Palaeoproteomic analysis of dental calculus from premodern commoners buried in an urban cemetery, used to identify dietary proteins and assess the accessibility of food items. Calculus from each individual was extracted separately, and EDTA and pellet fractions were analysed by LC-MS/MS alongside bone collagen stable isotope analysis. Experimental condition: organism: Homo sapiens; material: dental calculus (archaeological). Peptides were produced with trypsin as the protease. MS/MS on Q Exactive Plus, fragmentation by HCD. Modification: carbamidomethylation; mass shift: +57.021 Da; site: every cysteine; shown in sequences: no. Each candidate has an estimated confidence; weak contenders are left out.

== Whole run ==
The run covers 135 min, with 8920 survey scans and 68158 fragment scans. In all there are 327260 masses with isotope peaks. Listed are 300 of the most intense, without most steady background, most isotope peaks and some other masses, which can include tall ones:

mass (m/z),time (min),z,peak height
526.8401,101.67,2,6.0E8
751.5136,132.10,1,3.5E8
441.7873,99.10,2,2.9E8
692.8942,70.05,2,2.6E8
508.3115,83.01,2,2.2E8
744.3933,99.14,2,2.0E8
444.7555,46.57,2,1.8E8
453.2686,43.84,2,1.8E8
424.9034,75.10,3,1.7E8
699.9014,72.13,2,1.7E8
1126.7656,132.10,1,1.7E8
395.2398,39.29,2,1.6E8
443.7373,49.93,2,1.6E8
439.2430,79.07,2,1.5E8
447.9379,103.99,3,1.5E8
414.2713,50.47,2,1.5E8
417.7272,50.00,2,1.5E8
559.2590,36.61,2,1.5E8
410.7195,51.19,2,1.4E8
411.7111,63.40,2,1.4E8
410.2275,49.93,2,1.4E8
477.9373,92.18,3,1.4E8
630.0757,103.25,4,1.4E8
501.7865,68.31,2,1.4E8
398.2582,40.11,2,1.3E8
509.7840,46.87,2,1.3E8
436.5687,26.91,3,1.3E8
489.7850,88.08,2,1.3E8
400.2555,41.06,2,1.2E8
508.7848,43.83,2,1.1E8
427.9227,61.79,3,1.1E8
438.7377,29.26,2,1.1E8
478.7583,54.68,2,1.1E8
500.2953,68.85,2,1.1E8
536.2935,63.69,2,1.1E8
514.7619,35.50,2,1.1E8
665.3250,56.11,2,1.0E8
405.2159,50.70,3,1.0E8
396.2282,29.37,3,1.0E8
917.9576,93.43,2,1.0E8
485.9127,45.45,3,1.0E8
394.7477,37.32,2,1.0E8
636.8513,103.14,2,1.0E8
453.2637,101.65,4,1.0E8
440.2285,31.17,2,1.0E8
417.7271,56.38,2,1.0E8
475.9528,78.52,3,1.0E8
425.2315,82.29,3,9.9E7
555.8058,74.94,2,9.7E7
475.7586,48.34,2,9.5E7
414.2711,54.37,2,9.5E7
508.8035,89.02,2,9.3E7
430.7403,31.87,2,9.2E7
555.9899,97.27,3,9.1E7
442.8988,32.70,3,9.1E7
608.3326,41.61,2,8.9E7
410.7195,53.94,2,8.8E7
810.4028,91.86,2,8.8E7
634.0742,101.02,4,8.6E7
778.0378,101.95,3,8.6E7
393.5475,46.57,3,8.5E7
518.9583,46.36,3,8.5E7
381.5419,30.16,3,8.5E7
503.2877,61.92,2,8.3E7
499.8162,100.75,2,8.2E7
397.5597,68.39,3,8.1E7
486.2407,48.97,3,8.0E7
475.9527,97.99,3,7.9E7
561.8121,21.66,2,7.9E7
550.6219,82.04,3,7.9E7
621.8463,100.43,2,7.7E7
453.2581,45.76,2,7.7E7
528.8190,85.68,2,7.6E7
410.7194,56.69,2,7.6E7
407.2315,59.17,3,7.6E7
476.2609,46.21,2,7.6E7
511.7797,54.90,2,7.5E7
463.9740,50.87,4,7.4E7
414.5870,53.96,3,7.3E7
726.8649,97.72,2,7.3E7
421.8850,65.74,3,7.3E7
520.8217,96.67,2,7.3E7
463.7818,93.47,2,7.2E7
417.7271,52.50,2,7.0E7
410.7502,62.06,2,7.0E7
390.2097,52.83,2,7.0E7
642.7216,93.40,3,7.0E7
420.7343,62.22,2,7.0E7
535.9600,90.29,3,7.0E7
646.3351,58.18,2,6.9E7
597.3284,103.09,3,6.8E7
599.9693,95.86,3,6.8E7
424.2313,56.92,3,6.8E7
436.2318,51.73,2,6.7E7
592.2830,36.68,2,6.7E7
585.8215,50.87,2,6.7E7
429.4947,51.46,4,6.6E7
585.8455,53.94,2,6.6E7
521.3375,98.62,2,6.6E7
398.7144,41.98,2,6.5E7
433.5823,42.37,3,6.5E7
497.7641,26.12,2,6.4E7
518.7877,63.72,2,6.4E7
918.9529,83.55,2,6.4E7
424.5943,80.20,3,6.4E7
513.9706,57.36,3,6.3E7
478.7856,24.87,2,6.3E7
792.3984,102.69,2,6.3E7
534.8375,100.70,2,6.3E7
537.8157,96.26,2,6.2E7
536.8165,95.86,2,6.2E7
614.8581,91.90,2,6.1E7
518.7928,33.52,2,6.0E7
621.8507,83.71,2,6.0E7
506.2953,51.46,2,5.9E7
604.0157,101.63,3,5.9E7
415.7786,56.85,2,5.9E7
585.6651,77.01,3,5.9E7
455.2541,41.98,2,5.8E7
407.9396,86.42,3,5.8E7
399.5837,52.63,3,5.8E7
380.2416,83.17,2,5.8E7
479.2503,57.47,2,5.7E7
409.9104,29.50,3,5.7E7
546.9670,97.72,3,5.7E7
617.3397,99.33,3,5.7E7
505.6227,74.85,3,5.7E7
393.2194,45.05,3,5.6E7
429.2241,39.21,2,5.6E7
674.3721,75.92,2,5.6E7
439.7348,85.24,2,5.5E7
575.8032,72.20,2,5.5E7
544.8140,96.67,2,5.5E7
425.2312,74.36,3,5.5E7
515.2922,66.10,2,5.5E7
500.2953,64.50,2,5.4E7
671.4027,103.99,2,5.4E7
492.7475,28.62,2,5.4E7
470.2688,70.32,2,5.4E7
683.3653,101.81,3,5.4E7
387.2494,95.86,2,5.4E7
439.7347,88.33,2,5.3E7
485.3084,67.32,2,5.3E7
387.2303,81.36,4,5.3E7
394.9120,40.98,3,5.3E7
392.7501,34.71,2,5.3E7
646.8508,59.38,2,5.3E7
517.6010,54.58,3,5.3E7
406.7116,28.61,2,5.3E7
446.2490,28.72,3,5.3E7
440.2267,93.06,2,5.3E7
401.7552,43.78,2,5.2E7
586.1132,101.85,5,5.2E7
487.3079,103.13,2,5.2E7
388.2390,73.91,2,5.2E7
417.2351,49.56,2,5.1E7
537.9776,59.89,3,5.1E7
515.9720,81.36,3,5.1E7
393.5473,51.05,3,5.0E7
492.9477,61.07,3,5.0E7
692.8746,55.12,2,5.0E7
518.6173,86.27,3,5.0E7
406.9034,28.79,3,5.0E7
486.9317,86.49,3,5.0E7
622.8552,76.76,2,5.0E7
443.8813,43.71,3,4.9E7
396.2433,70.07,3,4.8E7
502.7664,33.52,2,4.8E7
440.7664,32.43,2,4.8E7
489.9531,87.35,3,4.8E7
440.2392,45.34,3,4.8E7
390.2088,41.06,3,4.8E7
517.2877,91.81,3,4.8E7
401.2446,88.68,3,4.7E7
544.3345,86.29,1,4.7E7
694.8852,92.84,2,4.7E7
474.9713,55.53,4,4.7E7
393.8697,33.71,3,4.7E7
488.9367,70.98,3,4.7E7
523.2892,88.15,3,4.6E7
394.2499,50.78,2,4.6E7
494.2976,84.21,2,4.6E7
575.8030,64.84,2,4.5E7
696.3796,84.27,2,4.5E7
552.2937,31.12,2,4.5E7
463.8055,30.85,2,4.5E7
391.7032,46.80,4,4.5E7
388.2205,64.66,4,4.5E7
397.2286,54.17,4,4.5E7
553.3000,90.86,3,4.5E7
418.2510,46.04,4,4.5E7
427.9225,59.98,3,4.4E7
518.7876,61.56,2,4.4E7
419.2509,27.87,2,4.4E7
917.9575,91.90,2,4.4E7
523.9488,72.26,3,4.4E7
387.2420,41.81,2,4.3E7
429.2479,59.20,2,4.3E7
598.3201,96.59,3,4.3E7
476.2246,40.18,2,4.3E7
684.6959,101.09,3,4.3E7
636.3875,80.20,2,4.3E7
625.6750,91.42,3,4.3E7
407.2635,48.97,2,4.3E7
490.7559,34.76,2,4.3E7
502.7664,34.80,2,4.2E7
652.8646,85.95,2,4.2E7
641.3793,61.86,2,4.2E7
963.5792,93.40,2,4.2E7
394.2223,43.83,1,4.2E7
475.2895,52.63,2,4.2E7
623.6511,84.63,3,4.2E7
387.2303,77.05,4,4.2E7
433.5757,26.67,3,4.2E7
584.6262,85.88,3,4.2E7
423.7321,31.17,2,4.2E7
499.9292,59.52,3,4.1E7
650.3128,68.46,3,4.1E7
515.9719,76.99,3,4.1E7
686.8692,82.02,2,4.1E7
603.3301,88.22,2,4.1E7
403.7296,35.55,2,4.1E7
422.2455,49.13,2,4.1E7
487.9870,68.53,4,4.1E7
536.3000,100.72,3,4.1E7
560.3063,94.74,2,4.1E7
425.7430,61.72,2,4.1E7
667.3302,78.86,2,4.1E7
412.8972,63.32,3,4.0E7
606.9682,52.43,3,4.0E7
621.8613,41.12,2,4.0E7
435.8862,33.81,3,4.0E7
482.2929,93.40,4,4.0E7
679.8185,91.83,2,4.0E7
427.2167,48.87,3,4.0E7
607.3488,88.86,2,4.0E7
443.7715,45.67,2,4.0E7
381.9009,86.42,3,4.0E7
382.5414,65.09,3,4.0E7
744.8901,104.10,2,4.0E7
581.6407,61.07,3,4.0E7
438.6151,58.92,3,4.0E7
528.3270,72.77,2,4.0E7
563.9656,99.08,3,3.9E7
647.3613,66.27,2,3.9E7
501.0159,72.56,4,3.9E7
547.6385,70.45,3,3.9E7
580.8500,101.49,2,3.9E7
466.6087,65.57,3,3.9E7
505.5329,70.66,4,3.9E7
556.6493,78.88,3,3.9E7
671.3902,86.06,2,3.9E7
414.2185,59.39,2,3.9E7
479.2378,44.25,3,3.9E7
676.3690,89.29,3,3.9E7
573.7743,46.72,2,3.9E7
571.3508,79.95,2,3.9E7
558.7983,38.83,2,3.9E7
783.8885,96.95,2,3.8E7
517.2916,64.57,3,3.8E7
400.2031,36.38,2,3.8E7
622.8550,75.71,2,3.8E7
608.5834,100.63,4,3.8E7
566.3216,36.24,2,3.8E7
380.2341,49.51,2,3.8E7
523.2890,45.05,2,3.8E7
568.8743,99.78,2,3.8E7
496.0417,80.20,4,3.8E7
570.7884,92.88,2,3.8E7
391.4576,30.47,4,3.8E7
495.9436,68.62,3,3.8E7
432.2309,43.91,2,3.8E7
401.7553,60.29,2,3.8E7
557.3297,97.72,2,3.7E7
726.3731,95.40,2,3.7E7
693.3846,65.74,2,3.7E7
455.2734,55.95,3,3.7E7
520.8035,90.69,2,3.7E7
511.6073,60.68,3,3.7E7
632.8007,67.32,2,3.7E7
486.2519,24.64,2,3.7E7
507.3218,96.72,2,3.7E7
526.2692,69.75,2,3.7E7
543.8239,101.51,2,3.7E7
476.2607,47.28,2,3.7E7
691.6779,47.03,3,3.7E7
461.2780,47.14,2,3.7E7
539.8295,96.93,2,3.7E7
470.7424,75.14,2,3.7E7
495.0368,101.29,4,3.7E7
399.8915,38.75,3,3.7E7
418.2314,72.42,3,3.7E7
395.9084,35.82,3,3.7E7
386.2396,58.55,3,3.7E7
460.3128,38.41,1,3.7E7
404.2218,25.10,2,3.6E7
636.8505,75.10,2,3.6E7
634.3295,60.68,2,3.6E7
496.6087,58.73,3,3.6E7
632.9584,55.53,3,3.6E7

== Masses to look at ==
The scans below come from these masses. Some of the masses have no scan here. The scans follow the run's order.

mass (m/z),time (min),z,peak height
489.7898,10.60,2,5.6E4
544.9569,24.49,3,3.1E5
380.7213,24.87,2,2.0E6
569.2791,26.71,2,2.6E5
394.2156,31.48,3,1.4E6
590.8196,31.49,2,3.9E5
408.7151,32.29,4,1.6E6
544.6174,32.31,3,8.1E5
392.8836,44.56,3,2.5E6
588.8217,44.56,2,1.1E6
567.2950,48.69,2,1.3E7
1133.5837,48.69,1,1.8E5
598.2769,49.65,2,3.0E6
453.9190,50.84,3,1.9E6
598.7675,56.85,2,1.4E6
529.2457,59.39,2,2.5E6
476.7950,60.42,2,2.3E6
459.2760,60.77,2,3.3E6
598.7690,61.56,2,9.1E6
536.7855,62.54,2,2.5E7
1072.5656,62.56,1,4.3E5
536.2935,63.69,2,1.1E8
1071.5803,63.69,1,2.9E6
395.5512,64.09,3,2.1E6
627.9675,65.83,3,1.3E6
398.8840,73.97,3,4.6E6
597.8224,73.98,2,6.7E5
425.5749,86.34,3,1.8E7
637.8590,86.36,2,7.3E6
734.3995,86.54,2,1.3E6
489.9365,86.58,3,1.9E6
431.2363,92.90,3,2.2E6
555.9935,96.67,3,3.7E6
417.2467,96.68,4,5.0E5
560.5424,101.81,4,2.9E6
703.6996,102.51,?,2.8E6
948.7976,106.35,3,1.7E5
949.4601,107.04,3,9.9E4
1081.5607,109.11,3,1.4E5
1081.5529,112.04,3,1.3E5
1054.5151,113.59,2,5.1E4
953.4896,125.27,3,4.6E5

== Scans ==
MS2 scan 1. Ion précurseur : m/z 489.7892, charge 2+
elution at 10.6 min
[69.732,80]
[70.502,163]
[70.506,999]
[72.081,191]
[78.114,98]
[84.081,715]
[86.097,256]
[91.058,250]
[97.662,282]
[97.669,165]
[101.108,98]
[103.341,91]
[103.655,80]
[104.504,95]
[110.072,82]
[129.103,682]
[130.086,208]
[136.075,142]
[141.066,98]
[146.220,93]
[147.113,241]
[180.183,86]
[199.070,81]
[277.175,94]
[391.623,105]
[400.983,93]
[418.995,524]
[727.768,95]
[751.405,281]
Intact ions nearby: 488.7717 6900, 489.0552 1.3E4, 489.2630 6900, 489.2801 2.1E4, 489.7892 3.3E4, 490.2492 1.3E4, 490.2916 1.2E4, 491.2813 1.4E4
First choice: no reliable match

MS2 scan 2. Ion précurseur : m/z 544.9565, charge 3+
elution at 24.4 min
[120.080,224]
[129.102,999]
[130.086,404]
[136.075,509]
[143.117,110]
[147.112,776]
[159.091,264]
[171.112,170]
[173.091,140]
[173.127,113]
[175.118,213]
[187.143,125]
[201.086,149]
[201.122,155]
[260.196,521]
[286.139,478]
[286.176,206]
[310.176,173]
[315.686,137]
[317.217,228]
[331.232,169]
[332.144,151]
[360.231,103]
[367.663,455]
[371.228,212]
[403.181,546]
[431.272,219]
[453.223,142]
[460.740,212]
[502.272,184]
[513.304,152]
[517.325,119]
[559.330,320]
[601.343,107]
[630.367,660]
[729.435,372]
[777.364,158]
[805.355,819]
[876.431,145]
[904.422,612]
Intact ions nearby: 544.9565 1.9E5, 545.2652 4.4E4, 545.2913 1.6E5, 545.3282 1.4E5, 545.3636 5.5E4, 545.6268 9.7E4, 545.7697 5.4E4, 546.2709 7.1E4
First choice: [-17.0265]-QHEREAAVVAQAGRK (prob. 0.99)
Interpreted peaks:
- y1-H2O, 129.102
- y1-NH3, 130.086
- internal-AV-CO, 143.117
- y1, 147.112
- internal-AV, 171.112
- internal-EA-CO, 173.091
- internal-EA, 201.086
- y6^2, 315.686
- b5^2, 332.144
- y3, 360.231
- b6^2, 367.663
- b7^2, 403.181
- y4, 431.272
- y5, 559.330
- y6, 630.367
- y7, 729.435
- a7, 777.364
- b7, 805.355
- a8, 876.431
- b8, 904.422

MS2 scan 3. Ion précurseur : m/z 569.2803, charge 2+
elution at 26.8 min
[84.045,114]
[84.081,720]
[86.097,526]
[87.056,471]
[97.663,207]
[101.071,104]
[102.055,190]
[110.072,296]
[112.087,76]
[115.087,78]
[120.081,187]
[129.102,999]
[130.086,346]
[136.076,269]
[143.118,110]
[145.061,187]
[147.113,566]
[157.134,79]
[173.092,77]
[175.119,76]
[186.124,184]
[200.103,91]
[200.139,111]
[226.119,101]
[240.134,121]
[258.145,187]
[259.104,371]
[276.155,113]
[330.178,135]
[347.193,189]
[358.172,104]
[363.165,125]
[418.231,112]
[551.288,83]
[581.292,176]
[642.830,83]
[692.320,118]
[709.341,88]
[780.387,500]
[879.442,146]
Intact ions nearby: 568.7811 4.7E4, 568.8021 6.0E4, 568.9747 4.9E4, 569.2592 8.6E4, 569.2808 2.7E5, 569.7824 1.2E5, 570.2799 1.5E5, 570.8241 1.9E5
First choice: SGNVAQYAAEK (prob. 0.99)
Interpreted peaks:
- immonium E-H2O, 84.045
- immonium K-NH3, 84.081
- immonium N, 87.056
- immonium Q, 101.071
- immonium E, 102.055
- y1-H2O, 129.102
- y1-NH3, 130.086
- immonium Y, 136.076
- b2, 145.061
- y1, 147.113
- y2-H2O, 258.145
- b3, 259.104
- y2, 276.155
- a4, 330.178
- y3, 347.193
- b4, 358.172
- internal-AQY, 363.165
- y4, 418.231
- y5, 581.292
- y6-NH3, 692.320
- y7, 780.387

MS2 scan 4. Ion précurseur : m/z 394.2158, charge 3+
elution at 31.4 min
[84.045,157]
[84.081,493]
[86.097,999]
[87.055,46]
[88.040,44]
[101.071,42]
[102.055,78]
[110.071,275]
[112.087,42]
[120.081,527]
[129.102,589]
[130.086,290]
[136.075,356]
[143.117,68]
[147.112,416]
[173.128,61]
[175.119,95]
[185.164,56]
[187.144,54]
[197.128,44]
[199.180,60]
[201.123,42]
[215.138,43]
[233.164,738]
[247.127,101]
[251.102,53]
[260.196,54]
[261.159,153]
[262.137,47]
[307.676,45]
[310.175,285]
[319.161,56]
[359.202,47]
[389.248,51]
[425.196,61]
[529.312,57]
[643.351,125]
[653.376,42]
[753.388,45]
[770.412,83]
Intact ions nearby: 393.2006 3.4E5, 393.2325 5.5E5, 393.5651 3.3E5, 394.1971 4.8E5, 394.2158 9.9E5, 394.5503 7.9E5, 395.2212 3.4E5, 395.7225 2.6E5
First choice: TTRVANIDYK (prob. 0.99)
Interpreted peaks:
- immonium K-NH3, 84.081
- immonium L/I, 86.097
- immonium N, 87.055
- immonium D, 88.040
- immonium R-NH3, 112.087
- y1-H2O, 129.102
- y1-NH3, 130.086
- immonium Y, 136.075
- y1, 147.112
- y2, 310.175
- b3, 359.202
- y3, 425.196
- b5, 529.312
- b6, 643.351

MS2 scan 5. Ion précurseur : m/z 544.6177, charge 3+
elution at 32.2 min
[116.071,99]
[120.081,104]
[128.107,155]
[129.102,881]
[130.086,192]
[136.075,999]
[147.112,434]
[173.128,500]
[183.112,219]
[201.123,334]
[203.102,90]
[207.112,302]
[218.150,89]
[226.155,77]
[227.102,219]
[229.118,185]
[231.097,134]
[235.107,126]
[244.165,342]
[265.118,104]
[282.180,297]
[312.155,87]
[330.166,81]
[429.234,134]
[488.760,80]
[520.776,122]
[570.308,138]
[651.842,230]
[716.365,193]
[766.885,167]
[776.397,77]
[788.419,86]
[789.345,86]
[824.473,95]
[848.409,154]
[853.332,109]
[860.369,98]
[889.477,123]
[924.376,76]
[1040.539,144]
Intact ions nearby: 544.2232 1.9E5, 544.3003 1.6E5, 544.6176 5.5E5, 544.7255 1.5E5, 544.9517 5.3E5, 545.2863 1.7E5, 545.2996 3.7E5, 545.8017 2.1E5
First choice: VTEYVSEHRVSTPK (prob. 0.99)
Interpreted peaks:
- y1-H2O, 129.102
- y1-NH3, 130.086
- immonium Y, 136.075
- y1, 147.112
- a2, 173.128
- b2-H2O, 183.112
- b2, 201.123
- internal-TE-CO, 203.102
- y2-H2O, 226.155
- internal-TE, 231.097
- y2, 244.165
- b3-H2O, 312.155
- b3, 330.166
- y9^2, 520.776
- y10^2, 570.308
- y11^2, 651.842
- y12^2, 716.365
- y13^2, 766.885
- y7, 824.473
- y9, 1040.539

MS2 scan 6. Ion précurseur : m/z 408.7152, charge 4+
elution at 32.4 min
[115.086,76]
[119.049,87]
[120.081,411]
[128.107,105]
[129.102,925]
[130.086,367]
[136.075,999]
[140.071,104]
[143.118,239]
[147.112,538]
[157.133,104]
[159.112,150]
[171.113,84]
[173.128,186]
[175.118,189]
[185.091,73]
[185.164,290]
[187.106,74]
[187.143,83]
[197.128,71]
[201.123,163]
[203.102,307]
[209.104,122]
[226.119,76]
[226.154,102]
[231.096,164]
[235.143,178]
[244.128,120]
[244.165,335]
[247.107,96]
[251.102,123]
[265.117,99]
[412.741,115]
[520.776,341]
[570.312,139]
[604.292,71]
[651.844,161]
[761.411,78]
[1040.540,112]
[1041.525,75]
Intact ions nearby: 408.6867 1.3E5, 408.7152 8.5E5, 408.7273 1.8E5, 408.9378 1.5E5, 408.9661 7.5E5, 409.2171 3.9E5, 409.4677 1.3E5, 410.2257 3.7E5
The same neutral mass as scan 5, at another charge and at about the same time. Recurring here: scan 5's b2, y1, y2, y9, y9^2, y10^2 and y11^2.
First choice: VTEYVSEHRVSTPK (prob. 0.99)
Interpreted peaks:
- y1-H2O, 129.102
- y1-NH3, 130.086
- immonium Y, 136.075
- y1, 147.112
- internal-VS-CO, 159.112
- a2, 173.128
- internal-VS, 187.106
- b2, 201.123
- internal-TE-CO, 203.102
- y2-H2O, 226.154
- internal-TE, 231.096
- y2, 244.165
- y7^2, 412.741
- y9^2, 520.776
- y10^2, 570.312
- y11^2, 651.844
- y9, 1040.540

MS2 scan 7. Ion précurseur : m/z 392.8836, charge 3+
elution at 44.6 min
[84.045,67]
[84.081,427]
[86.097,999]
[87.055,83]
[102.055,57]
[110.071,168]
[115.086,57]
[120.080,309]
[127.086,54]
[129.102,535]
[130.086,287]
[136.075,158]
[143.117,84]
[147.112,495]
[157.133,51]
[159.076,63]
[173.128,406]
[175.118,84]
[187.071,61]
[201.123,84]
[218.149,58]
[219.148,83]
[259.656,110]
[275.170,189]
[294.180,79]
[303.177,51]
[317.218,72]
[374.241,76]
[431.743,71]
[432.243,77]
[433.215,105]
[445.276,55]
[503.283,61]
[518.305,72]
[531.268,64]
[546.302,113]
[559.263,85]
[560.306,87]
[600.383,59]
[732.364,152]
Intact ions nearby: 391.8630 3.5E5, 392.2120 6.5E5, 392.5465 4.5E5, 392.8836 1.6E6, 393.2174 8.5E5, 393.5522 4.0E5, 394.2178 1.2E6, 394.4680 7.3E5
First choice: FREIADAVGAK (prob. 0.99)
Interpreted peaks:
- immonium E-H2O, 84.045
- immonium K-NH3, 84.081
- immonium L/I, 86.097
- immonium E, 102.055
- immonium F, 120.080
- y1-H2O, 129.102
- y1-NH3, 130.086
- y1, 147.112
- internal-AD-CO, 159.076
- internal-AD, 187.071
- y2-NH3, 201.123
- y2, 218.149
- y3, 275.170
- y4, 374.241
- b3, 433.215
- y5, 445.276
- a4, 518.305
- b4, 546.302
- y6, 560.306
- b6, 732.364

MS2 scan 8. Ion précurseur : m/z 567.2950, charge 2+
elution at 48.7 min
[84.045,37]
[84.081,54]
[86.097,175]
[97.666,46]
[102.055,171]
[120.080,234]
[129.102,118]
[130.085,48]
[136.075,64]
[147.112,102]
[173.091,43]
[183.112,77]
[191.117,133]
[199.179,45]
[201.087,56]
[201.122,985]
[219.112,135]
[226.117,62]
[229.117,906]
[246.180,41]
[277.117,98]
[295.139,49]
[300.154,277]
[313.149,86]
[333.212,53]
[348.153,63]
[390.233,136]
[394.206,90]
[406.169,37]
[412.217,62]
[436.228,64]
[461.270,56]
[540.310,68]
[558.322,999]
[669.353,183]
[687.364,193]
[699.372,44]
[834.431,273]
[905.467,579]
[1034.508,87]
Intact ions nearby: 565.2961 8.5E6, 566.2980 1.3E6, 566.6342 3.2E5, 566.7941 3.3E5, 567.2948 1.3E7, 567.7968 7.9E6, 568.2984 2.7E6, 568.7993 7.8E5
First choice: VEAFEPAGSVK (prob. 0.99)
Interpreted peaks:
- immonium E-H2O, 84.045
- immonium K-NH3, 84.081
- immonium E, 102.055
- immonium F, 120.080
- y1-H2O, 129.102
- y1-NH3, 130.085
- y1, 147.112
- internal-EA-CO, 173.091
- internal-AF-CO, 191.117
- internal-EA, 201.087
- a2, 201.122
- internal-AF, 219.112
- internal-PAG, 226.117
- b2, 229.117
- y2, 246.180
- internal-FE, 277.117
- b3, 300.154
- internal-PAGS, 313.149
- y3, 333.212
- internal-EAF, 348.153
- y4, 390.233
- internal-PAGSV, 412.217
- y5, 461.270
- y6-H2O, 540.310
- y6, 558.322
- y7-H2O, 669.353
- y7, 687.364
- y8, 834.431
- y9, 905.467
- y10, 1034.508

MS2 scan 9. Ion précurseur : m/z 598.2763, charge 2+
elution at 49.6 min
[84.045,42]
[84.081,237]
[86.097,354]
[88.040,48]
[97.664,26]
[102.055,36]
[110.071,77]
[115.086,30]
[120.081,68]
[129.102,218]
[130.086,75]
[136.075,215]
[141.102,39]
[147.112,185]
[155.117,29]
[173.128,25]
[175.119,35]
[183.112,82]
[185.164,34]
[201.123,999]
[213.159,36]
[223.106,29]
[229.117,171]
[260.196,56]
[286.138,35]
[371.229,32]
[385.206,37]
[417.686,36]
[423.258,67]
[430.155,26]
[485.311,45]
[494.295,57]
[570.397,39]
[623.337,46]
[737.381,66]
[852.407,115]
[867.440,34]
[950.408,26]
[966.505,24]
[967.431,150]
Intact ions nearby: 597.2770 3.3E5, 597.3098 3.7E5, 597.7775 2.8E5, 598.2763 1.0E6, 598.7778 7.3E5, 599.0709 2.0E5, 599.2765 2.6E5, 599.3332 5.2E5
First choice: DLDDNEAYLK (prob. 0.99)
Interpreted peaks:
- immonium E-H2O, 84.045
- immonium K-NH3, 84.081
- immonium L/I, 86.097
- a1, 88.040
- immonium E, 102.055
- y1-H2O, 129.102
- y1-NH3, 130.086
- immonium Y, 136.075
- y1, 147.112
- a2, 201.123
- b2, 229.117
- y2, 260.196
- y3, 423.258
- internal-DNEA, 430.155
- y4, 494.295
- y5, 623.337
- y6, 737.381
- y7, 852.407
- y8-NH3, 950.408
- y8, 967.431

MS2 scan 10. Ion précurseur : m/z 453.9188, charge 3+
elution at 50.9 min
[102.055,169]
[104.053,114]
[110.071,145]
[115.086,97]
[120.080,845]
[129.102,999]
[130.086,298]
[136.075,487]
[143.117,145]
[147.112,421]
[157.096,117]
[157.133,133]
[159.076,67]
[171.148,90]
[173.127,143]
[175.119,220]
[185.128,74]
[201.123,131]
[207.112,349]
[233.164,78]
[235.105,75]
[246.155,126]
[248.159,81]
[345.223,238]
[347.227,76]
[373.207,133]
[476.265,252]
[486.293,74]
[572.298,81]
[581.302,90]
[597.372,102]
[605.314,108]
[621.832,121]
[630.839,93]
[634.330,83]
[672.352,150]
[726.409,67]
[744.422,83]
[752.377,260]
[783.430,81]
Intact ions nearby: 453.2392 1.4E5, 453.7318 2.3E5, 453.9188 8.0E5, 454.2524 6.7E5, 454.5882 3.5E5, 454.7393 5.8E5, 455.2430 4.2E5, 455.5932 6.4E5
First choice: VVRLEEGTMVAR (prob. 0.99)
Interpreted peaks:
- immonium E, 102.055
- immonium M, 104.053
- a2, 171.148
- y1, 175.119
- y2, 246.155
- y3, 345.223
- y4, 476.265
- y10-H2O^2, 572.298
- y10^2, 581.302
- b5, 597.372
- y11-H2O^2, 621.832
- y11^2, 630.839
- y6, 634.330
- b6, 726.409
- b7, 783.430

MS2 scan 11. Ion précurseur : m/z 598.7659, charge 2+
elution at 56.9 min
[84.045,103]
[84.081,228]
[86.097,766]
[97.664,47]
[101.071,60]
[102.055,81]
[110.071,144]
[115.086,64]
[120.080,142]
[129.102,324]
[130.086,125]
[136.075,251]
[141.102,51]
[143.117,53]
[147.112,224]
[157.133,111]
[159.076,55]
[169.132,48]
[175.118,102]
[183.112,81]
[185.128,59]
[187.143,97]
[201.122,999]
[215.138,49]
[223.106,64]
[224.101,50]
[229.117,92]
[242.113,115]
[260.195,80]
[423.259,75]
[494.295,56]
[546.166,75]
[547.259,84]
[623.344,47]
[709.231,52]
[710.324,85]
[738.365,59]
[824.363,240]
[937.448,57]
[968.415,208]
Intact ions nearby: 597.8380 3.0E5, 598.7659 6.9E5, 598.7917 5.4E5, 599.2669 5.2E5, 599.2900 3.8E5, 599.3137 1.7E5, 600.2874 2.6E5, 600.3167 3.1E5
Compared with scan 9, the neutral mass is about 0.98 Da heavier. The peaks in common include scan 9's b2, y1, y2, y3, y4 and y5. Shifted by that mass: that scan's y6 to 738.365, y8 to 968.415.
First choice: DLDDN[+0.9840]EAYLK (prob. 0.90)
Interpreted peaks:
- immonium E-H2O, 84.045
- immonium K-NH3, 84.081
- immonium L/I, 86.097
- immonium E, 102.055
- y1-H2O, 129.102
- y1-NH3, 130.086
- immonium Y, 136.075
- y1, 147.112
- a2, 201.122
- b2, 229.117
- y2, 260.195
- y3, 423.259
- y4, 494.295
- y5, 623.344
- y6, 738.365
- y8, 968.415

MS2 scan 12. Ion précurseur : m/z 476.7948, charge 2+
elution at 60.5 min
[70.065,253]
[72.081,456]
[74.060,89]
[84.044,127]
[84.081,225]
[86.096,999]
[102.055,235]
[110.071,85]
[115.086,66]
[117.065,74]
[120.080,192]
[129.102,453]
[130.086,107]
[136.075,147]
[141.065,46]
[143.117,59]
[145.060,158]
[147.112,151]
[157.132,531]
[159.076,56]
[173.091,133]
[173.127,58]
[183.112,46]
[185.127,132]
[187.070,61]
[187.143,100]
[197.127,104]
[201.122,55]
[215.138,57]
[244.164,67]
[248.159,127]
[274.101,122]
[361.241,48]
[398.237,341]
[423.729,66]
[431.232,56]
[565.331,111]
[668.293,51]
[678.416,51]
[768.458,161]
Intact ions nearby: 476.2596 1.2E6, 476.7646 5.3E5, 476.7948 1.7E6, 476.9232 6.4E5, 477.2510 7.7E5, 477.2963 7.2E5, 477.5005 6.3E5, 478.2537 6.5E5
First choice: AIGTLVPGPK (prob. 0.70)
Interpreted peaks:
- immonium P, 70.065
- immonium V, 72.081
- immonium T, 74.060
- immonium K-NH3, 84.081
- immonium L/I, 86.096
- y1-H2O, 129.102
- y1-NH3, 130.086
- internal-GT-H2O, 141.065
- y1, 147.112
- a2, 157.132
- internal-GT, 159.076
- b2, 185.127
- internal-TL-CO, 187.143
- internal-VP, 197.127
- internal-TL, 215.138
- y2, 244.164
- y4, 398.237
- y8, 768.458

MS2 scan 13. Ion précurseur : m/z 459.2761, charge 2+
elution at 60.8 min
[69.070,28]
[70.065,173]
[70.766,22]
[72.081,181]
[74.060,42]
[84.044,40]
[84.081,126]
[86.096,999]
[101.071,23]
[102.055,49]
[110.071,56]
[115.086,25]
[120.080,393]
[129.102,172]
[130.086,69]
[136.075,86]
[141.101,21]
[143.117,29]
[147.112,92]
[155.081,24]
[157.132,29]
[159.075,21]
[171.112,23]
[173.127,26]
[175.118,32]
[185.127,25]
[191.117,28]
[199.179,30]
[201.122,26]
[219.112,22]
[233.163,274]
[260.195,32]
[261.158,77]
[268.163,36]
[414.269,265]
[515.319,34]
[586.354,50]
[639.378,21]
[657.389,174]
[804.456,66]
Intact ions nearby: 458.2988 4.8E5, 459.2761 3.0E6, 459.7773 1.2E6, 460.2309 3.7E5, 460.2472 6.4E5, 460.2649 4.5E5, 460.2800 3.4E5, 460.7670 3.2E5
First choice: IFAATPGLK (prob. 0.99)
Interpreted peaks:
- immonium P, 70.065
- immonium T, 74.060
- immonium K-NH3, 84.081
- immonium L/I, 86.096
- immonium F, 120.080
- y1-H2O, 129.102
- y1-NH3, 130.086
- internal-GL-CO, 143.117
- y1, 147.112
- internal-PG, 155.081
- internal-GL, 171.112
- internal-FA-CO, 191.117
- internal-FA, 219.112
- a2, 233.163
- y2, 260.195
- b2, 261.158
- internal-PGL, 268.163
- y4, 414.269
- y5, 515.319
- y6, 586.354
- y7-H2O, 639.378
- y7, 657.389
- y8, 804.456

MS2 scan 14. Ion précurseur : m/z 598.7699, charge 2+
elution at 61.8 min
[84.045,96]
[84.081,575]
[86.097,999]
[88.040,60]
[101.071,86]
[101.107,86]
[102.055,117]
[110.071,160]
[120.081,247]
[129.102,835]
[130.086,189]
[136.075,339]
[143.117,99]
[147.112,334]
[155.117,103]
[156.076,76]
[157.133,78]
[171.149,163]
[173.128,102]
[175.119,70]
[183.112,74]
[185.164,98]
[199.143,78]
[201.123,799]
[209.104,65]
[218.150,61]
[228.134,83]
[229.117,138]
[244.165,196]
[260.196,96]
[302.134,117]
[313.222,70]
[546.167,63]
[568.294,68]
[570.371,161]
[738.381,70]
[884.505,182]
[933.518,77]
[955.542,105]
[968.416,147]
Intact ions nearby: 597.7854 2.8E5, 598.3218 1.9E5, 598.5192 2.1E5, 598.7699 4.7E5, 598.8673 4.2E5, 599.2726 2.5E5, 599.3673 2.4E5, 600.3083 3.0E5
The same precursor as scan 11, but 5 min later. Shared peaks include that scan's b2, y1, y2 and y8.
First choice: DLDDN[+0.9840]EAYLK (prob. 0.70)
Interpreted peaks:
- immonium E-H2O, 84.045
- immonium K-NH3, 84.081
- immonium L/I, 86.097
- a1, 88.040
- immonium K, 101.107
- immonium E, 102.055
- y1-H2O, 129.102
- y1-NH3, 130.086
- immonium Y, 136.075
- y1, 147.112
- a2, 201.123
- b2, 229.117
- y2, 260.196
- y8, 968.416

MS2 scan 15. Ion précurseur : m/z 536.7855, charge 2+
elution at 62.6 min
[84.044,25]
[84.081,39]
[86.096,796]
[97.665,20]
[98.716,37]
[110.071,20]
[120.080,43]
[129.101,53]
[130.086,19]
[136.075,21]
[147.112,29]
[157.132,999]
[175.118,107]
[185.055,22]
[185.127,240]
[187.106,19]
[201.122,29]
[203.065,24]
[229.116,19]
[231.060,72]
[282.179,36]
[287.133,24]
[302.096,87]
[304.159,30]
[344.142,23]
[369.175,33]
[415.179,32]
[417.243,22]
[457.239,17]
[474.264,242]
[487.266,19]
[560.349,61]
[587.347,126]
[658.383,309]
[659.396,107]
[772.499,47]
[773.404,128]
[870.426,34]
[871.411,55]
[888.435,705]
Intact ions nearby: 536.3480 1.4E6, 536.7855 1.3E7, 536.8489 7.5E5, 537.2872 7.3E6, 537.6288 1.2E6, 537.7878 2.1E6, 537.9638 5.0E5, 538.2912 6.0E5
First choice: ALN[+0.9840]DALGIER (prob. 0.99)
Interpreted peaks:
- immonium E-H2O, 84.044
- immonium L/I, 86.096
- a2, 157.132
- y1, 175.118
- b2, 185.127
- internal-LN[+0.9840]-CO, 201.122
- internal-N[+0.9840]D-CO, 203.065
- internal-LN[+0.9840], 229.116
- internal-N[+0.9840]D, 231.060
- y2-NH3, 287.133
- internal-N[+0.9840]DA, 302.096
- y2, 304.159
- internal-LN[+0.9840]D, 344.142
- b4, 415.179
- y3, 417.243
- y4-NH3, 457.239
- y4, 474.264
- y5, 587.347
- y6, 658.383
- y7, 773.404
- y8-H2O, 870.426
- y8-NH3, 871.411
- y8, 888.435

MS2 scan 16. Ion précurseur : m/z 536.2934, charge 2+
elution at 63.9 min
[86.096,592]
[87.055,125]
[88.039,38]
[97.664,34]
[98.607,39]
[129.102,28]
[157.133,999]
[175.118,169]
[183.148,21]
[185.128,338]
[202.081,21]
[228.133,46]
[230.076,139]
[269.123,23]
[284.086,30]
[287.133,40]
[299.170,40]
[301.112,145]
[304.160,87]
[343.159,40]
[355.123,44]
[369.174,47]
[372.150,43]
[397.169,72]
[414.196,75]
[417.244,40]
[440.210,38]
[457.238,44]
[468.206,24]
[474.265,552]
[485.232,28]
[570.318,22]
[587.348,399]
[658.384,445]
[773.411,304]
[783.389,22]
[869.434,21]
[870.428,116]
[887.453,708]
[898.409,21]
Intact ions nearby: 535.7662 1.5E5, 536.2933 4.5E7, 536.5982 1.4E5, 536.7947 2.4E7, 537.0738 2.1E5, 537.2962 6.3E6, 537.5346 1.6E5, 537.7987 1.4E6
Against scan 15, the neutral mass is about 0.98 Da lighter. Shared peaks include scan 15's b2, y1, y2, y3, y4, y5, y6 and y7. Moved by the same mass: scan 15's b4 to 414.196, y8 to 887.453.
First choice: ALNDALGIER (prob. 0.99)
Interpreted peaks:
- immonium L/I, 86.096
- immonium N, 87.055
- immonium D, 88.039
- a2, 157.133
- y1, 175.118
- b2, 185.128
- internal-ND-CO, 202.081
- internal-LN, 228.133
- internal-ND, 230.076
- y2-NH3, 287.133
- b3, 299.170
- internal-NDA, 301.112
- y2, 304.160
- internal-LND, 343.159
- b4-NH3, 397.169
- b4, 414.196
- y3, 417.244
- y4-NH3, 457.238
- b5-NH3, 468.206
- y4, 474.265
- b5, 485.232
- y5-NH3, 570.318
- y5, 587.348
- y6, 658.384
- y7, 773.411
- y8-NH3, 870.428
- y8, 887.453

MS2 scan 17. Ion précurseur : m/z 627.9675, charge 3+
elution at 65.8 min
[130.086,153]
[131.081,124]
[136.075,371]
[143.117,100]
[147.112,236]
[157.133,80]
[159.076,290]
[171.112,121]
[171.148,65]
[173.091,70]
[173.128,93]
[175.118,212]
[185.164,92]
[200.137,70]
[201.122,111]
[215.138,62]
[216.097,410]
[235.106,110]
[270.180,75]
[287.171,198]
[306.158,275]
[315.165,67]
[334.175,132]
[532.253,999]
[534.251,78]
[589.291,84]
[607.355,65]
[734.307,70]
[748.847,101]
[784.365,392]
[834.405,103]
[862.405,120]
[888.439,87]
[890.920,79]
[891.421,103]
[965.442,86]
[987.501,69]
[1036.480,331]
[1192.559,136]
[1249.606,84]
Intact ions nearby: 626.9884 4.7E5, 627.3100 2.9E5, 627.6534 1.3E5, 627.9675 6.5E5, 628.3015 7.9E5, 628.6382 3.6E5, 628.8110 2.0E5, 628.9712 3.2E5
First choice: TGGVAFRAPYQSDPEMR (prob. 0.99)
Interpreted peaks:
- a2, 131.081
- immonium Y, 136.075
- internal-VA-CO, 143.117
- b2, 159.076
- internal-VA, 171.112
- y1, 175.118
- b3, 216.097
- a4, 287.171
- y2, 306.158
- b4, 315.165
- y4, 532.253
- y6, 734.307
- y12^2, 748.847
- y13^2, 784.365
- y15^2, 862.405
- y16^2, 890.920
- y16^2 13C, 891.421

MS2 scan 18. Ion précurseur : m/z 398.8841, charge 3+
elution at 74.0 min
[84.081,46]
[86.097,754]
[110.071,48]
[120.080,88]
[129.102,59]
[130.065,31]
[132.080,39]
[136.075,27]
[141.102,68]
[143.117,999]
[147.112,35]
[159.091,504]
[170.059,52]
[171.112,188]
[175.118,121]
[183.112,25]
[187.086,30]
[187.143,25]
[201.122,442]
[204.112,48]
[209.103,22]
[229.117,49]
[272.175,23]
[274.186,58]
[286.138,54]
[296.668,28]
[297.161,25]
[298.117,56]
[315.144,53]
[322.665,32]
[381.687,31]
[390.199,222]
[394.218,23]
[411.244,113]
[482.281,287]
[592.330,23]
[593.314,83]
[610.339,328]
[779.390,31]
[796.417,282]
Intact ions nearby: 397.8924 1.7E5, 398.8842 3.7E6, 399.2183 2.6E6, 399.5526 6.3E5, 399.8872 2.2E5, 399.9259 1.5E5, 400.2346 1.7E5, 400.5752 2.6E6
First choice: GLDIWQAHVR (prob. 0.99)
Interpreted peaks:
- immonium L/I, 86.097
- immonium H, 110.071
- a2, 143.117
- immonium W, 159.091
- b2, 171.112
- y1, 175.118
- internal-LD-CO, 201.122
- internal-AH, 209.103
- internal-LD, 229.117
- y2, 274.186
- b3, 286.138
- y5-NH3^2, 297.161
- internal-WQ, 315.144
- y6-NH3^2, 390.199
- y3-NH3, 394.218
- y3, 411.244
- y4, 482.281
- y5-NH3, 593.314
- y5, 610.339
- y6-NH3, 779.390
- y6, 796.417

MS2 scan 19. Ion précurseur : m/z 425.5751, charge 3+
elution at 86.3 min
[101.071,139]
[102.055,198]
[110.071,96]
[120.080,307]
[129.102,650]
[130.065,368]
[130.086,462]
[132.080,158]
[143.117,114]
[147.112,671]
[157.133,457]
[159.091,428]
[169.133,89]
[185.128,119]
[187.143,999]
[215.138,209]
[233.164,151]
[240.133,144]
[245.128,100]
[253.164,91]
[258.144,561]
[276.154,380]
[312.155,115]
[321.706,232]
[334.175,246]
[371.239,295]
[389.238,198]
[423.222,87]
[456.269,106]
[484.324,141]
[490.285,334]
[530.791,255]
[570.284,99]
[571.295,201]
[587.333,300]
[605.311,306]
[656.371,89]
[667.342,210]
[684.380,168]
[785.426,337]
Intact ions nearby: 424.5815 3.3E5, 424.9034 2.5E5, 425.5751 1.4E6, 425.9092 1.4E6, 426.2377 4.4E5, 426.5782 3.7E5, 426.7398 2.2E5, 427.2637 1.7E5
First choice: TLRLWDTLEK (prob. 0.99)
Interpreted peaks:
- immonium E, 102.055
- y1-H2O, 129.102
- y1-NH3, 130.086
- y1, 147.112
- immonium W, 159.091
- a2, 187.143
- b2, 215.138
- y2-H2O, 258.144
- y2, 276.154
- b3, 371.239
- y3, 389.238
- internal-RLW, 456.269
- b4, 484.324
- y4, 490.285
- y8^2, 530.791
- internal-RLWD, 571.295
- y9^2, 587.333
- y5, 605.311
- b6, 785.426

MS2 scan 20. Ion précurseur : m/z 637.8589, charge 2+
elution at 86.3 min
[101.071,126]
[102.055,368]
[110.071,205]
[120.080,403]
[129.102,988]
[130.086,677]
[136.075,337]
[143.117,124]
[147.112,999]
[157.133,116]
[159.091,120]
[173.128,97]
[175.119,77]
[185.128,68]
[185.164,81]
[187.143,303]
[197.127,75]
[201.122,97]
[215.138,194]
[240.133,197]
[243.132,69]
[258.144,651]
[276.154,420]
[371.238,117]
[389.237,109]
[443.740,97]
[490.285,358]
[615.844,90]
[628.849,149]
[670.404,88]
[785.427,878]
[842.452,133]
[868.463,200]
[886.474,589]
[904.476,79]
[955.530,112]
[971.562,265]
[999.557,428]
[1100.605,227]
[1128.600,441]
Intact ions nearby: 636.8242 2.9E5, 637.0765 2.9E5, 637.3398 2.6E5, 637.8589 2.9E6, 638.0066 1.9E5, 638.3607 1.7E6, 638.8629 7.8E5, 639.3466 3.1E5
The same neutral mass as scan 19, in a different charge state and at about the same time. Shared peaks include that scan's b2, b3, b6, y1, y2, y3 and y4.
First choice: TLRLWDTLEK (prob. 0.99)
Interpreted peaks:
- immonium E, 102.055
- y1-H2O, 129.102
- y1-NH3, 130.086
- y1, 147.112
- immonium W, 159.091
- a2, 187.143
- b2-H2O, 197.127
- b2, 215.138
- internal-LE, 243.132
- y2-H2O, 258.144
- y2, 276.154
- b3, 371.238
- y3, 389.237
- b7^2, 443.740
- y4, 490.285
- prec-H2O^2, 628.849
- b5, 670.404
- b6, 785.427
- b7-H2O, 868.463
- b7, 886.474
- y7, 904.476
- a8, 971.562
- b8, 999.557
- a9, 1100.605
- b9, 1128.600

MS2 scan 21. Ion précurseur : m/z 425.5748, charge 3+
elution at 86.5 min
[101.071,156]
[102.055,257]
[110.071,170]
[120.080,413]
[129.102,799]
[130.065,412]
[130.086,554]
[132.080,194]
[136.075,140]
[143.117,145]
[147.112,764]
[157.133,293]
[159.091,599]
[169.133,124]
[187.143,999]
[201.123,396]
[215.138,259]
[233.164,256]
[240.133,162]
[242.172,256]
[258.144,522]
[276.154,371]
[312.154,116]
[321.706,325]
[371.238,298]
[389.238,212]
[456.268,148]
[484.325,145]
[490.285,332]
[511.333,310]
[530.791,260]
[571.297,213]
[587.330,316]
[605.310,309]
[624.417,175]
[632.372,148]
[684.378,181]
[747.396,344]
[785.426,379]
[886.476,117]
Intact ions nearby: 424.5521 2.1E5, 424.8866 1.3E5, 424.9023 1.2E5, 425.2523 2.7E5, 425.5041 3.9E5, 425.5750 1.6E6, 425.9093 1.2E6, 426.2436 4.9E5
Same neutral mass as scan 20, at another charge and at about the same time. Recurring here: that scan's b2, b3, b6, b7, y1, y2, y3 and y4.
First choice: TLRLWDTLEK (prob. 0.99)
Interpreted peaks:
- immonium E, 102.055
- y1-H2O, 129.102
- y1-NH3, 130.086
- y1, 147.112
- immonium W, 159.091
- a2, 187.143
- b2, 215.138
- y2-H2O, 258.144
- y2, 276.154
- b3, 371.238
- y3, 389.238
- internal-RLW, 456.268
- b4, 484.325
- y4, 490.285
- y8^2, 530.791
- internal-RLWD, 571.297
- y9^2, 587.330
- y5, 605.310
- b6, 785.426
- b7, 886.476

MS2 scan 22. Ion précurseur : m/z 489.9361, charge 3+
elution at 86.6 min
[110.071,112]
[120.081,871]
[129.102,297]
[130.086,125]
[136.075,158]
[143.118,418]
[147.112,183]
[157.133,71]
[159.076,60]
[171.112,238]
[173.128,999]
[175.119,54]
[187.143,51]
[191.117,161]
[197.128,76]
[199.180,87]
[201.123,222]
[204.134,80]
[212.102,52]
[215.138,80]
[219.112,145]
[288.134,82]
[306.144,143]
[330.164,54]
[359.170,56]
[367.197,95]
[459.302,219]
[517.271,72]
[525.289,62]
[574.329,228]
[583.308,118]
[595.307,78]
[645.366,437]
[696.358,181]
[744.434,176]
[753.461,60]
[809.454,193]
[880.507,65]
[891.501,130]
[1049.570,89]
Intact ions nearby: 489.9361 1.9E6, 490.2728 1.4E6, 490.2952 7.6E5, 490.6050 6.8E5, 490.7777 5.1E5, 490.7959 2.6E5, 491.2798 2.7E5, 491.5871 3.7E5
First choice: SLFASAFVADGVRK (prob. 0.99)
Interpreted peaks:
- immonium F, 120.081
- y1-H2O, 129.102
- y1-NH3, 130.086
- internal-VA-CO, 143.118
- y1, 147.112
- internal-AS, 159.076
- internal-VA, 171.112
- a2, 173.128
- internal-FA-CO, 191.117
- b2, 201.123
- internal-FA, 219.112
- internal-FAS-H2O, 288.134
- internal-FAS, 306.144
- y4, 459.302
- y10^2, 525.289
- y5, 574.329
- y6, 645.366
- y7, 744.434
- y8, 891.501
- y10, 1049.570

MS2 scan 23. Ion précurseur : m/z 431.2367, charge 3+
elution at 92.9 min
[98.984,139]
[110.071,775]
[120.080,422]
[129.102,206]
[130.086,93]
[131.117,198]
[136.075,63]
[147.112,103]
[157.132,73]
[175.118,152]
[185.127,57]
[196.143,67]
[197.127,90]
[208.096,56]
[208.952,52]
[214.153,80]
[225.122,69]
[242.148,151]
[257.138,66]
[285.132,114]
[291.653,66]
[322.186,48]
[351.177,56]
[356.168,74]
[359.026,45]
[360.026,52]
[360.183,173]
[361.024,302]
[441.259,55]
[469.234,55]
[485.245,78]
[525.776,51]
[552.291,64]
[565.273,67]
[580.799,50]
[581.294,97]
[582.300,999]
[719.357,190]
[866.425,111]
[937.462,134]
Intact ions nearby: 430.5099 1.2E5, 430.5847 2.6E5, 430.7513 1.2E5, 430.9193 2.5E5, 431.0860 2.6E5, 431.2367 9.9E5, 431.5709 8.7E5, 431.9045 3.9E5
First choice: IQLAFHPYFR (prob. 0.99)
Interpreted peaks:
- immonium H, 110.071
- immonium F, 120.080
- immonium Y, 136.075
- internal-LA-CO, 157.132
- y1, 175.118
- internal-LA, 185.127
- a2, 214.153
- b2-NH3, 225.122
- b2, 242.148
- internal-FH-CO, 257.138
- internal-FH, 285.132
- y4^2, 291.653
- y2, 322.186
- internal-AFH, 356.168
- y5^2, 360.183
- y7^2, 469.234
- y3, 485.245
- y8^2, 525.776
- y4-NH3, 565.273
- y9-NH3^2, 581.294
- y4, 582.300
- y5, 719.357
- y6, 866.425
- y7, 937.462

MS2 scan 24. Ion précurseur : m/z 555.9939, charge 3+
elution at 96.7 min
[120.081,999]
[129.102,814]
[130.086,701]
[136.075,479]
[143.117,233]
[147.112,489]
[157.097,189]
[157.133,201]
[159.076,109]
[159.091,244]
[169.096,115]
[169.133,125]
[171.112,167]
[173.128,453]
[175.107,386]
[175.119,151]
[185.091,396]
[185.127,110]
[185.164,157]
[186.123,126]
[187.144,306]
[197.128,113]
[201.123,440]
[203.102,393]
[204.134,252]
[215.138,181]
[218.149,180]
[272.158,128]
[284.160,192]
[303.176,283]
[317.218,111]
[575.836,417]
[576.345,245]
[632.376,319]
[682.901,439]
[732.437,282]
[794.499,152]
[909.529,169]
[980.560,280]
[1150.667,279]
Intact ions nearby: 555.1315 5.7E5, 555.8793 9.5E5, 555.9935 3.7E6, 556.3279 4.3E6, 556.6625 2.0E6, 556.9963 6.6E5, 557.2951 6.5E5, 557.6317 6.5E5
First choice: TTVTIGLADALRHIGK (prob. 0.99)
Interpreted peaks:
- y1-H2O, 129.102
- y1-NH3, 130.086
- internal-IG-CO, 143.117
- y1, 147.112
- internal-LA-CO, 157.133
- internal-IG, 171.112
- internal-TV-CO, 173.128
- a2, 175.107
- b2-H2O, 185.091
- internal-LA, 185.127
- y2-H2O, 186.123
- internal-TI-CO, 187.144
- internal-TI-H2O, 197.128
- internal-TV, 201.123
- b2, 203.102
- y2, 204.134
- internal-TI, 215.138
- internal-TIG, 272.158
- b3-H2O, 284.160
- y3, 317.218
- y11^2, 575.836
- y12^2, 632.376
- y13^2, 682.901
- y14^2, 732.437
- y7, 794.499
- y8, 909.529
- y9, 980.560
- y11, 1150.667

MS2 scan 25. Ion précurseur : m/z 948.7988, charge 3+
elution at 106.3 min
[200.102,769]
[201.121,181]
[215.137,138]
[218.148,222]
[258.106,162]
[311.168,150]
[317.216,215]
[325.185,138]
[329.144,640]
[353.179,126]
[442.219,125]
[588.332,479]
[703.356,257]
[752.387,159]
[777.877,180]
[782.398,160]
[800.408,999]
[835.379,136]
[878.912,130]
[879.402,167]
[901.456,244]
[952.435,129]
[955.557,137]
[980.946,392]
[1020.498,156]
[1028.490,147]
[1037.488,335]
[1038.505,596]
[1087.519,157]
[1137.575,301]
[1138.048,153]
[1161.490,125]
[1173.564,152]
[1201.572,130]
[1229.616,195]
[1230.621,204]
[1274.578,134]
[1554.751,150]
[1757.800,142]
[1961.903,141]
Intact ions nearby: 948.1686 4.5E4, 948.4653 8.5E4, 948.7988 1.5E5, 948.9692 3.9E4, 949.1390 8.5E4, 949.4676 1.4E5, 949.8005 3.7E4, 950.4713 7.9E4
First choice: AQELGATVIGFSDSSGWVHTPDGVDVAK as its M+1 isotope (prob. 0.99)
Interpreted peaks:
- b2, 200.102
- y2-NH3, 201.121
- y2, 218.148
- internal-QE, 258.106
- y3, 317.216
- b3, 329.144
- b4, 442.219
- y6, 588.332
- y7, 703.356
- b8-H2O, 752.387
- y15^2, 777.877
- y8-H2O, 782.398
- y8, 800.408
- y16^2, 835.379
- y17^2, 878.912
- y9, 901.456
- y18^2, 952.435
- y19^2, 980.946
- y10-H2O, 1020.498
- y20-H2O^2, 1028.490
- y20^2, 1037.488
- y10, 1038.505
- y11, 1137.575
- y24^2, 1201.572
- y15, 1554.751

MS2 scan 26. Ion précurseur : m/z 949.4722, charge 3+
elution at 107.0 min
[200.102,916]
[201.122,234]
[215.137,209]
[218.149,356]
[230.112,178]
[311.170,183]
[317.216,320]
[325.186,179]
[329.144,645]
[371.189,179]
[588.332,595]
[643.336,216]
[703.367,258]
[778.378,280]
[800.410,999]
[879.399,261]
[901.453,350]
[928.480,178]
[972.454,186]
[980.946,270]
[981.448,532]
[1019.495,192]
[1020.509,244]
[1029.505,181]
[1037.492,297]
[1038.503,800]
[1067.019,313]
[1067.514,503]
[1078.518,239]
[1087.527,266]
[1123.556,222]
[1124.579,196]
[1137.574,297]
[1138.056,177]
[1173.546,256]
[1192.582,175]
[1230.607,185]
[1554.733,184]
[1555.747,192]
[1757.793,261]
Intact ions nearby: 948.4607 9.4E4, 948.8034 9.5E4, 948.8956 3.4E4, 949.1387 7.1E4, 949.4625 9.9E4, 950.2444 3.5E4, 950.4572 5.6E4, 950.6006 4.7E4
First choice: AQELGATVIGFSDSSGWVHTPDGVDVAK as its M+3 isotope (prob. 0.90)
Interpreted peaks:
- b2, 200.102
- y2-NH3, 201.122
- y2, 218.149
- internal-GAT, 230.112
- y3, 317.216
- b3, 329.144
- internal-QEL, 371.189
- y6, 588.332
- y8, 800.410
- y9, 901.453
- y19^2, 980.946
- y19^2 13C, 981.448
- y10-H2O, 1020.509
- y20^2, 1037.492
- y10, 1038.503
- y21-NH3^2, 1078.518
- y11, 1137.574
- y24-H2O^2, 1192.582
- y15, 1554.733
- y15 13C, 1555.747

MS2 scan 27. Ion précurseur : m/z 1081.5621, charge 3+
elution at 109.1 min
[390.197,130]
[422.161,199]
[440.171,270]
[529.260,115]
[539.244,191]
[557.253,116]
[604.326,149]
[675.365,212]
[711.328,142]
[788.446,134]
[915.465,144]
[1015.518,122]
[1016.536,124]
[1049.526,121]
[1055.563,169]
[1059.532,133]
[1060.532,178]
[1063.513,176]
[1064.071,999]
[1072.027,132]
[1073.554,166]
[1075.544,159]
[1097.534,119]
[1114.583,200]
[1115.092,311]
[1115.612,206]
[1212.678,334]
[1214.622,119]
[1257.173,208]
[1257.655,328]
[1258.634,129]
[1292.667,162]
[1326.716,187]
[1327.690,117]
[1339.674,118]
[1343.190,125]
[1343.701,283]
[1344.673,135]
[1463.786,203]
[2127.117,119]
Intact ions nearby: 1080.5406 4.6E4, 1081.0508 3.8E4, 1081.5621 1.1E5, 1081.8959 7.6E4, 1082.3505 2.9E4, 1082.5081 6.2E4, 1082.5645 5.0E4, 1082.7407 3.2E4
First choice: SGPSEVTAGDITPPAGVEIHNPDLVIATLNEK as its M+1 isotope (prob. 0.90)
Interpreted peaks:
- y3, 390.197
- b5-H2O, 440.171
- a6, 529.260
- b6-H2O, 539.244
- b6, 557.253
- y5, 604.326
- y6, 675.365
- b8-H2O, 711.328
- y7, 788.446
- y20-NH3^2, 1055.563
- y20^2, 1064.071
- prec-NH3^3, 1075.544
- y21^2, 1114.583
- y21^2 13C, 1115.092
- y10, 1115.612
- y11, 1212.678
- y24^2, 1257.173
- y25^2, 1292.667
- y12, 1326.716
- y26^2, 1343.190
- y26^2 13C, 1343.701
- y13, 1463.786
- y20, 2127.117

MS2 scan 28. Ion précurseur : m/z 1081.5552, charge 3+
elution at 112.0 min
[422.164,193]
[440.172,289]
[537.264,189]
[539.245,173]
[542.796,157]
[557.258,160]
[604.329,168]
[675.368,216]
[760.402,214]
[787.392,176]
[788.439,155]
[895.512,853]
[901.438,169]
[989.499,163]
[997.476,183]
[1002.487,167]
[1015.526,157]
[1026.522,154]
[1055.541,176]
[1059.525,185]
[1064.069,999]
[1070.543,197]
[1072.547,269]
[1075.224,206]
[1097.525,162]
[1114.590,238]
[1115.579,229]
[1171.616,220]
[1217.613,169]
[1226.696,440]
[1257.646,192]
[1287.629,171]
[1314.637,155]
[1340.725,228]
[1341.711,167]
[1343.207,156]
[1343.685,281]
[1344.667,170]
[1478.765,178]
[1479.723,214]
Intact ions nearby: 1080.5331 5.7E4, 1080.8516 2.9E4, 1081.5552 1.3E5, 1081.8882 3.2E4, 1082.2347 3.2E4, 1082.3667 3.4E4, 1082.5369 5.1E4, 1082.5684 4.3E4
First choice: SGPSEVTAGDITPPAGVEIHNPDLVIATLNEK as its M+1 isotope (prob. 0.60)
Interpreted peaks:
- b5-H2O, 440.172
- b6-H2O, 539.245
- b6, 557.258
- y5, 604.329
- y6, 675.368
- y7, 788.439
- y20^2, 1064.069
- prec-H2O^3, 1075.224
- b12-H2O, 1097.525
- y21^2, 1114.590
- y26^2, 1343.207

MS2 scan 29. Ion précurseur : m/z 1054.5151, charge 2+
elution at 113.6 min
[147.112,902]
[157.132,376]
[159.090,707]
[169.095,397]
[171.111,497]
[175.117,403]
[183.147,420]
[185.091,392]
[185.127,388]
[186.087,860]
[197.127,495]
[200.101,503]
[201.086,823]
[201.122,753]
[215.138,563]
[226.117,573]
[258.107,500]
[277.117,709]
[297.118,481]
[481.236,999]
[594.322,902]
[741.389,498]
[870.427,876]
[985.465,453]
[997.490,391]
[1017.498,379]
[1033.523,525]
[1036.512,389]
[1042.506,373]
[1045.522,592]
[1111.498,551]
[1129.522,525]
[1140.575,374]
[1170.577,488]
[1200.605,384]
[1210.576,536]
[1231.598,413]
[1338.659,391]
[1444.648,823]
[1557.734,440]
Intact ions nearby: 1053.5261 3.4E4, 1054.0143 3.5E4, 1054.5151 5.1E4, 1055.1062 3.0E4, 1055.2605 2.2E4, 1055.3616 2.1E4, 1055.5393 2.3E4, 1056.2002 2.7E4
First choice: TIHEIFEN[+0.9840]GSVTDLFEGQA (prob. 0.70)
Interpreted peaks:
- internal-GQ, 186.087
- b2-H2O, 197.127
- y2-H2O, 200.101
- y2-NH3, 201.086
- internal-VT, 201.122
- b2, 215.138
- y3-NH3, 258.107
- internal-FE, 277.117
- b4, 481.236
- b5, 594.322
- b6, 741.389
- b7, 870.427
- b8, 985.465
- b10-H2O, 1111.498
- b10, 1129.522
- b11-H2O, 1210.576
- b13, 1444.648
- b14, 1557.734

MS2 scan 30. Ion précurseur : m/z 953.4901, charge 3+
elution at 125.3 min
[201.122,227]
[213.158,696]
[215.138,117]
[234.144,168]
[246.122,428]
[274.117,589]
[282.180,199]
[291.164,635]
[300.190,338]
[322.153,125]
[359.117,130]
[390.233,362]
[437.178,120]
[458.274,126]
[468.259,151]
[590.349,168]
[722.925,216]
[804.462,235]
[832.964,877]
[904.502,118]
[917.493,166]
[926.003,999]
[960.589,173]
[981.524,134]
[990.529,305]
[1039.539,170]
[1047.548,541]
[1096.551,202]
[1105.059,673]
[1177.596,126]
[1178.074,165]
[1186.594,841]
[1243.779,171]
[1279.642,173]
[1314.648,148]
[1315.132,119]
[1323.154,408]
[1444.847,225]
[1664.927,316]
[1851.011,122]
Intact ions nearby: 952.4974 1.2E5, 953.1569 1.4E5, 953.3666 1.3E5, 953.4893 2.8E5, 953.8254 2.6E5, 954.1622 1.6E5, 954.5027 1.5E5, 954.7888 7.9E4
First choice: VLSWYDNEWGYSNALVRLTSLVGSK as its M+1 isotope (prob. 0.99)
Interpreted peaks:
- internal-LS, 201.122
- b2, 213.158
- internal-LT, 215.138
- y2, 234.144
- internal-SW-CO, 246.122
- internal-SW, 274.117
- b3-H2O, 282.180
- y3, 291.164
- b3, 300.190
- internal-DNE, 359.117
- y4, 390.233
- internal-SWY, 437.178
- internal-RLTS, 458.274
- b4-H2O, 468.259
- y6, 590.349
- y14^2, 722.925
- y15^2, 804.462
- y16^2, 832.964
- y17-NH3^2, 917.493
- y17^2, 926.003
- y9, 960.589
- y18-H2O^2, 981.524
- y18^2, 990.529
- y19^2, 1047.548
- y20-NH3^2, 1096.551
- y20^2, 1105.059
- y21-H2O^2, 1177.596
- b20^2, 1178.074
- y21^2, 1186.594
- y12, 1243.779
- y22^2, 1279.642
- y23-NH3^2, 1314.648
- y23^2, 1323.154
- y14, 1444.847
- y16, 1664.927
- y17, 1851.011

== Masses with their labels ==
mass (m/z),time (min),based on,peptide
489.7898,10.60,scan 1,unknown
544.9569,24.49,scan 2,[-17.0265]-QHEREAAVVAQAGRK
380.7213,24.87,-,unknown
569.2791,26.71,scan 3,SGNVAQYAAEK
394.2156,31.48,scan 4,TTRVANIDYK
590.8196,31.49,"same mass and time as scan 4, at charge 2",TTRVANIDYK
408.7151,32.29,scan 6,VTEYVSEHRVSTPK
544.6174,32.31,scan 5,VTEYVSEHRVSTPK
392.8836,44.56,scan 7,FREIADAVGAK
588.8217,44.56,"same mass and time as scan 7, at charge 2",FREIADAVGAK
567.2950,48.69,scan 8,VEAFEPAGSVK
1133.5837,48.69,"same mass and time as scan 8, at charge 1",VEAFEPAGSVK
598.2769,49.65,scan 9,DLDDNEAYLK
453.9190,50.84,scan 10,VVRLEEGTMVAR
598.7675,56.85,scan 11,DLDDN[+0.9840]EAYLK
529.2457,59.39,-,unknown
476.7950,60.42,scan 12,AIGTLVPGPK (uncertain)
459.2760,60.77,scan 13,IFAATPGLK
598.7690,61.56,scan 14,DLDDN[+0.9840]EAYLK (uncertain)
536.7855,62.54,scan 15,ALN[+0.9840]DALGIER
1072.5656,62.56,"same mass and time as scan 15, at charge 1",ALN[+0.9840]DALGIER
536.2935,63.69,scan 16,ALNDALGIER
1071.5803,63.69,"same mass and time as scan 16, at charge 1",ALNDALGIER
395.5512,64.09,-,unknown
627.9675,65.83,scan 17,TGGVAFRAPYQSDPEMR
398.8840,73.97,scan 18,GLDIWQAHVR
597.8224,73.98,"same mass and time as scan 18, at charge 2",GLDIWQAHVR
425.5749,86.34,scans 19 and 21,TLRLWDTLEK
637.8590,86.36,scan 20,TLRLWDTLEK
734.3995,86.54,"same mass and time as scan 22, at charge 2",SLFASAFVADGVRK
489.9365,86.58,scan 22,SLFASAFVADGVRK
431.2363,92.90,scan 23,IQLAFHPYFR
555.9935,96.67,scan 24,TTVTIGLADALRHIGK
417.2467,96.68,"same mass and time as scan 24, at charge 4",TTVTIGLADALRHIGK
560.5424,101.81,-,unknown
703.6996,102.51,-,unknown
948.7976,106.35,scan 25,AQELGATVIGFSDSSGWVHTPDGVDVAK as its M+1 isotope
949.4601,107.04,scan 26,AQELGATVIGFSDSSGWVHTPDGVDVAK as its M+3 isotope
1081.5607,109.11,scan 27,SGPSEVTAGDITPPAGVEIHNPDLVIATLNEK as its M+1 isotope
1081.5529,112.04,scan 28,SGPSEVTAGDITPPAGVEIHNPDLVIATLNEK as its M+1 isotope (uncertain)
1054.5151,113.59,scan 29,TIHEIFEN[+0.9840]GSVTDLFEGQA (uncertain)
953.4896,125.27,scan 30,VLSWYDNEWGYSNALVRLTSLVGSK as its M+1 isotope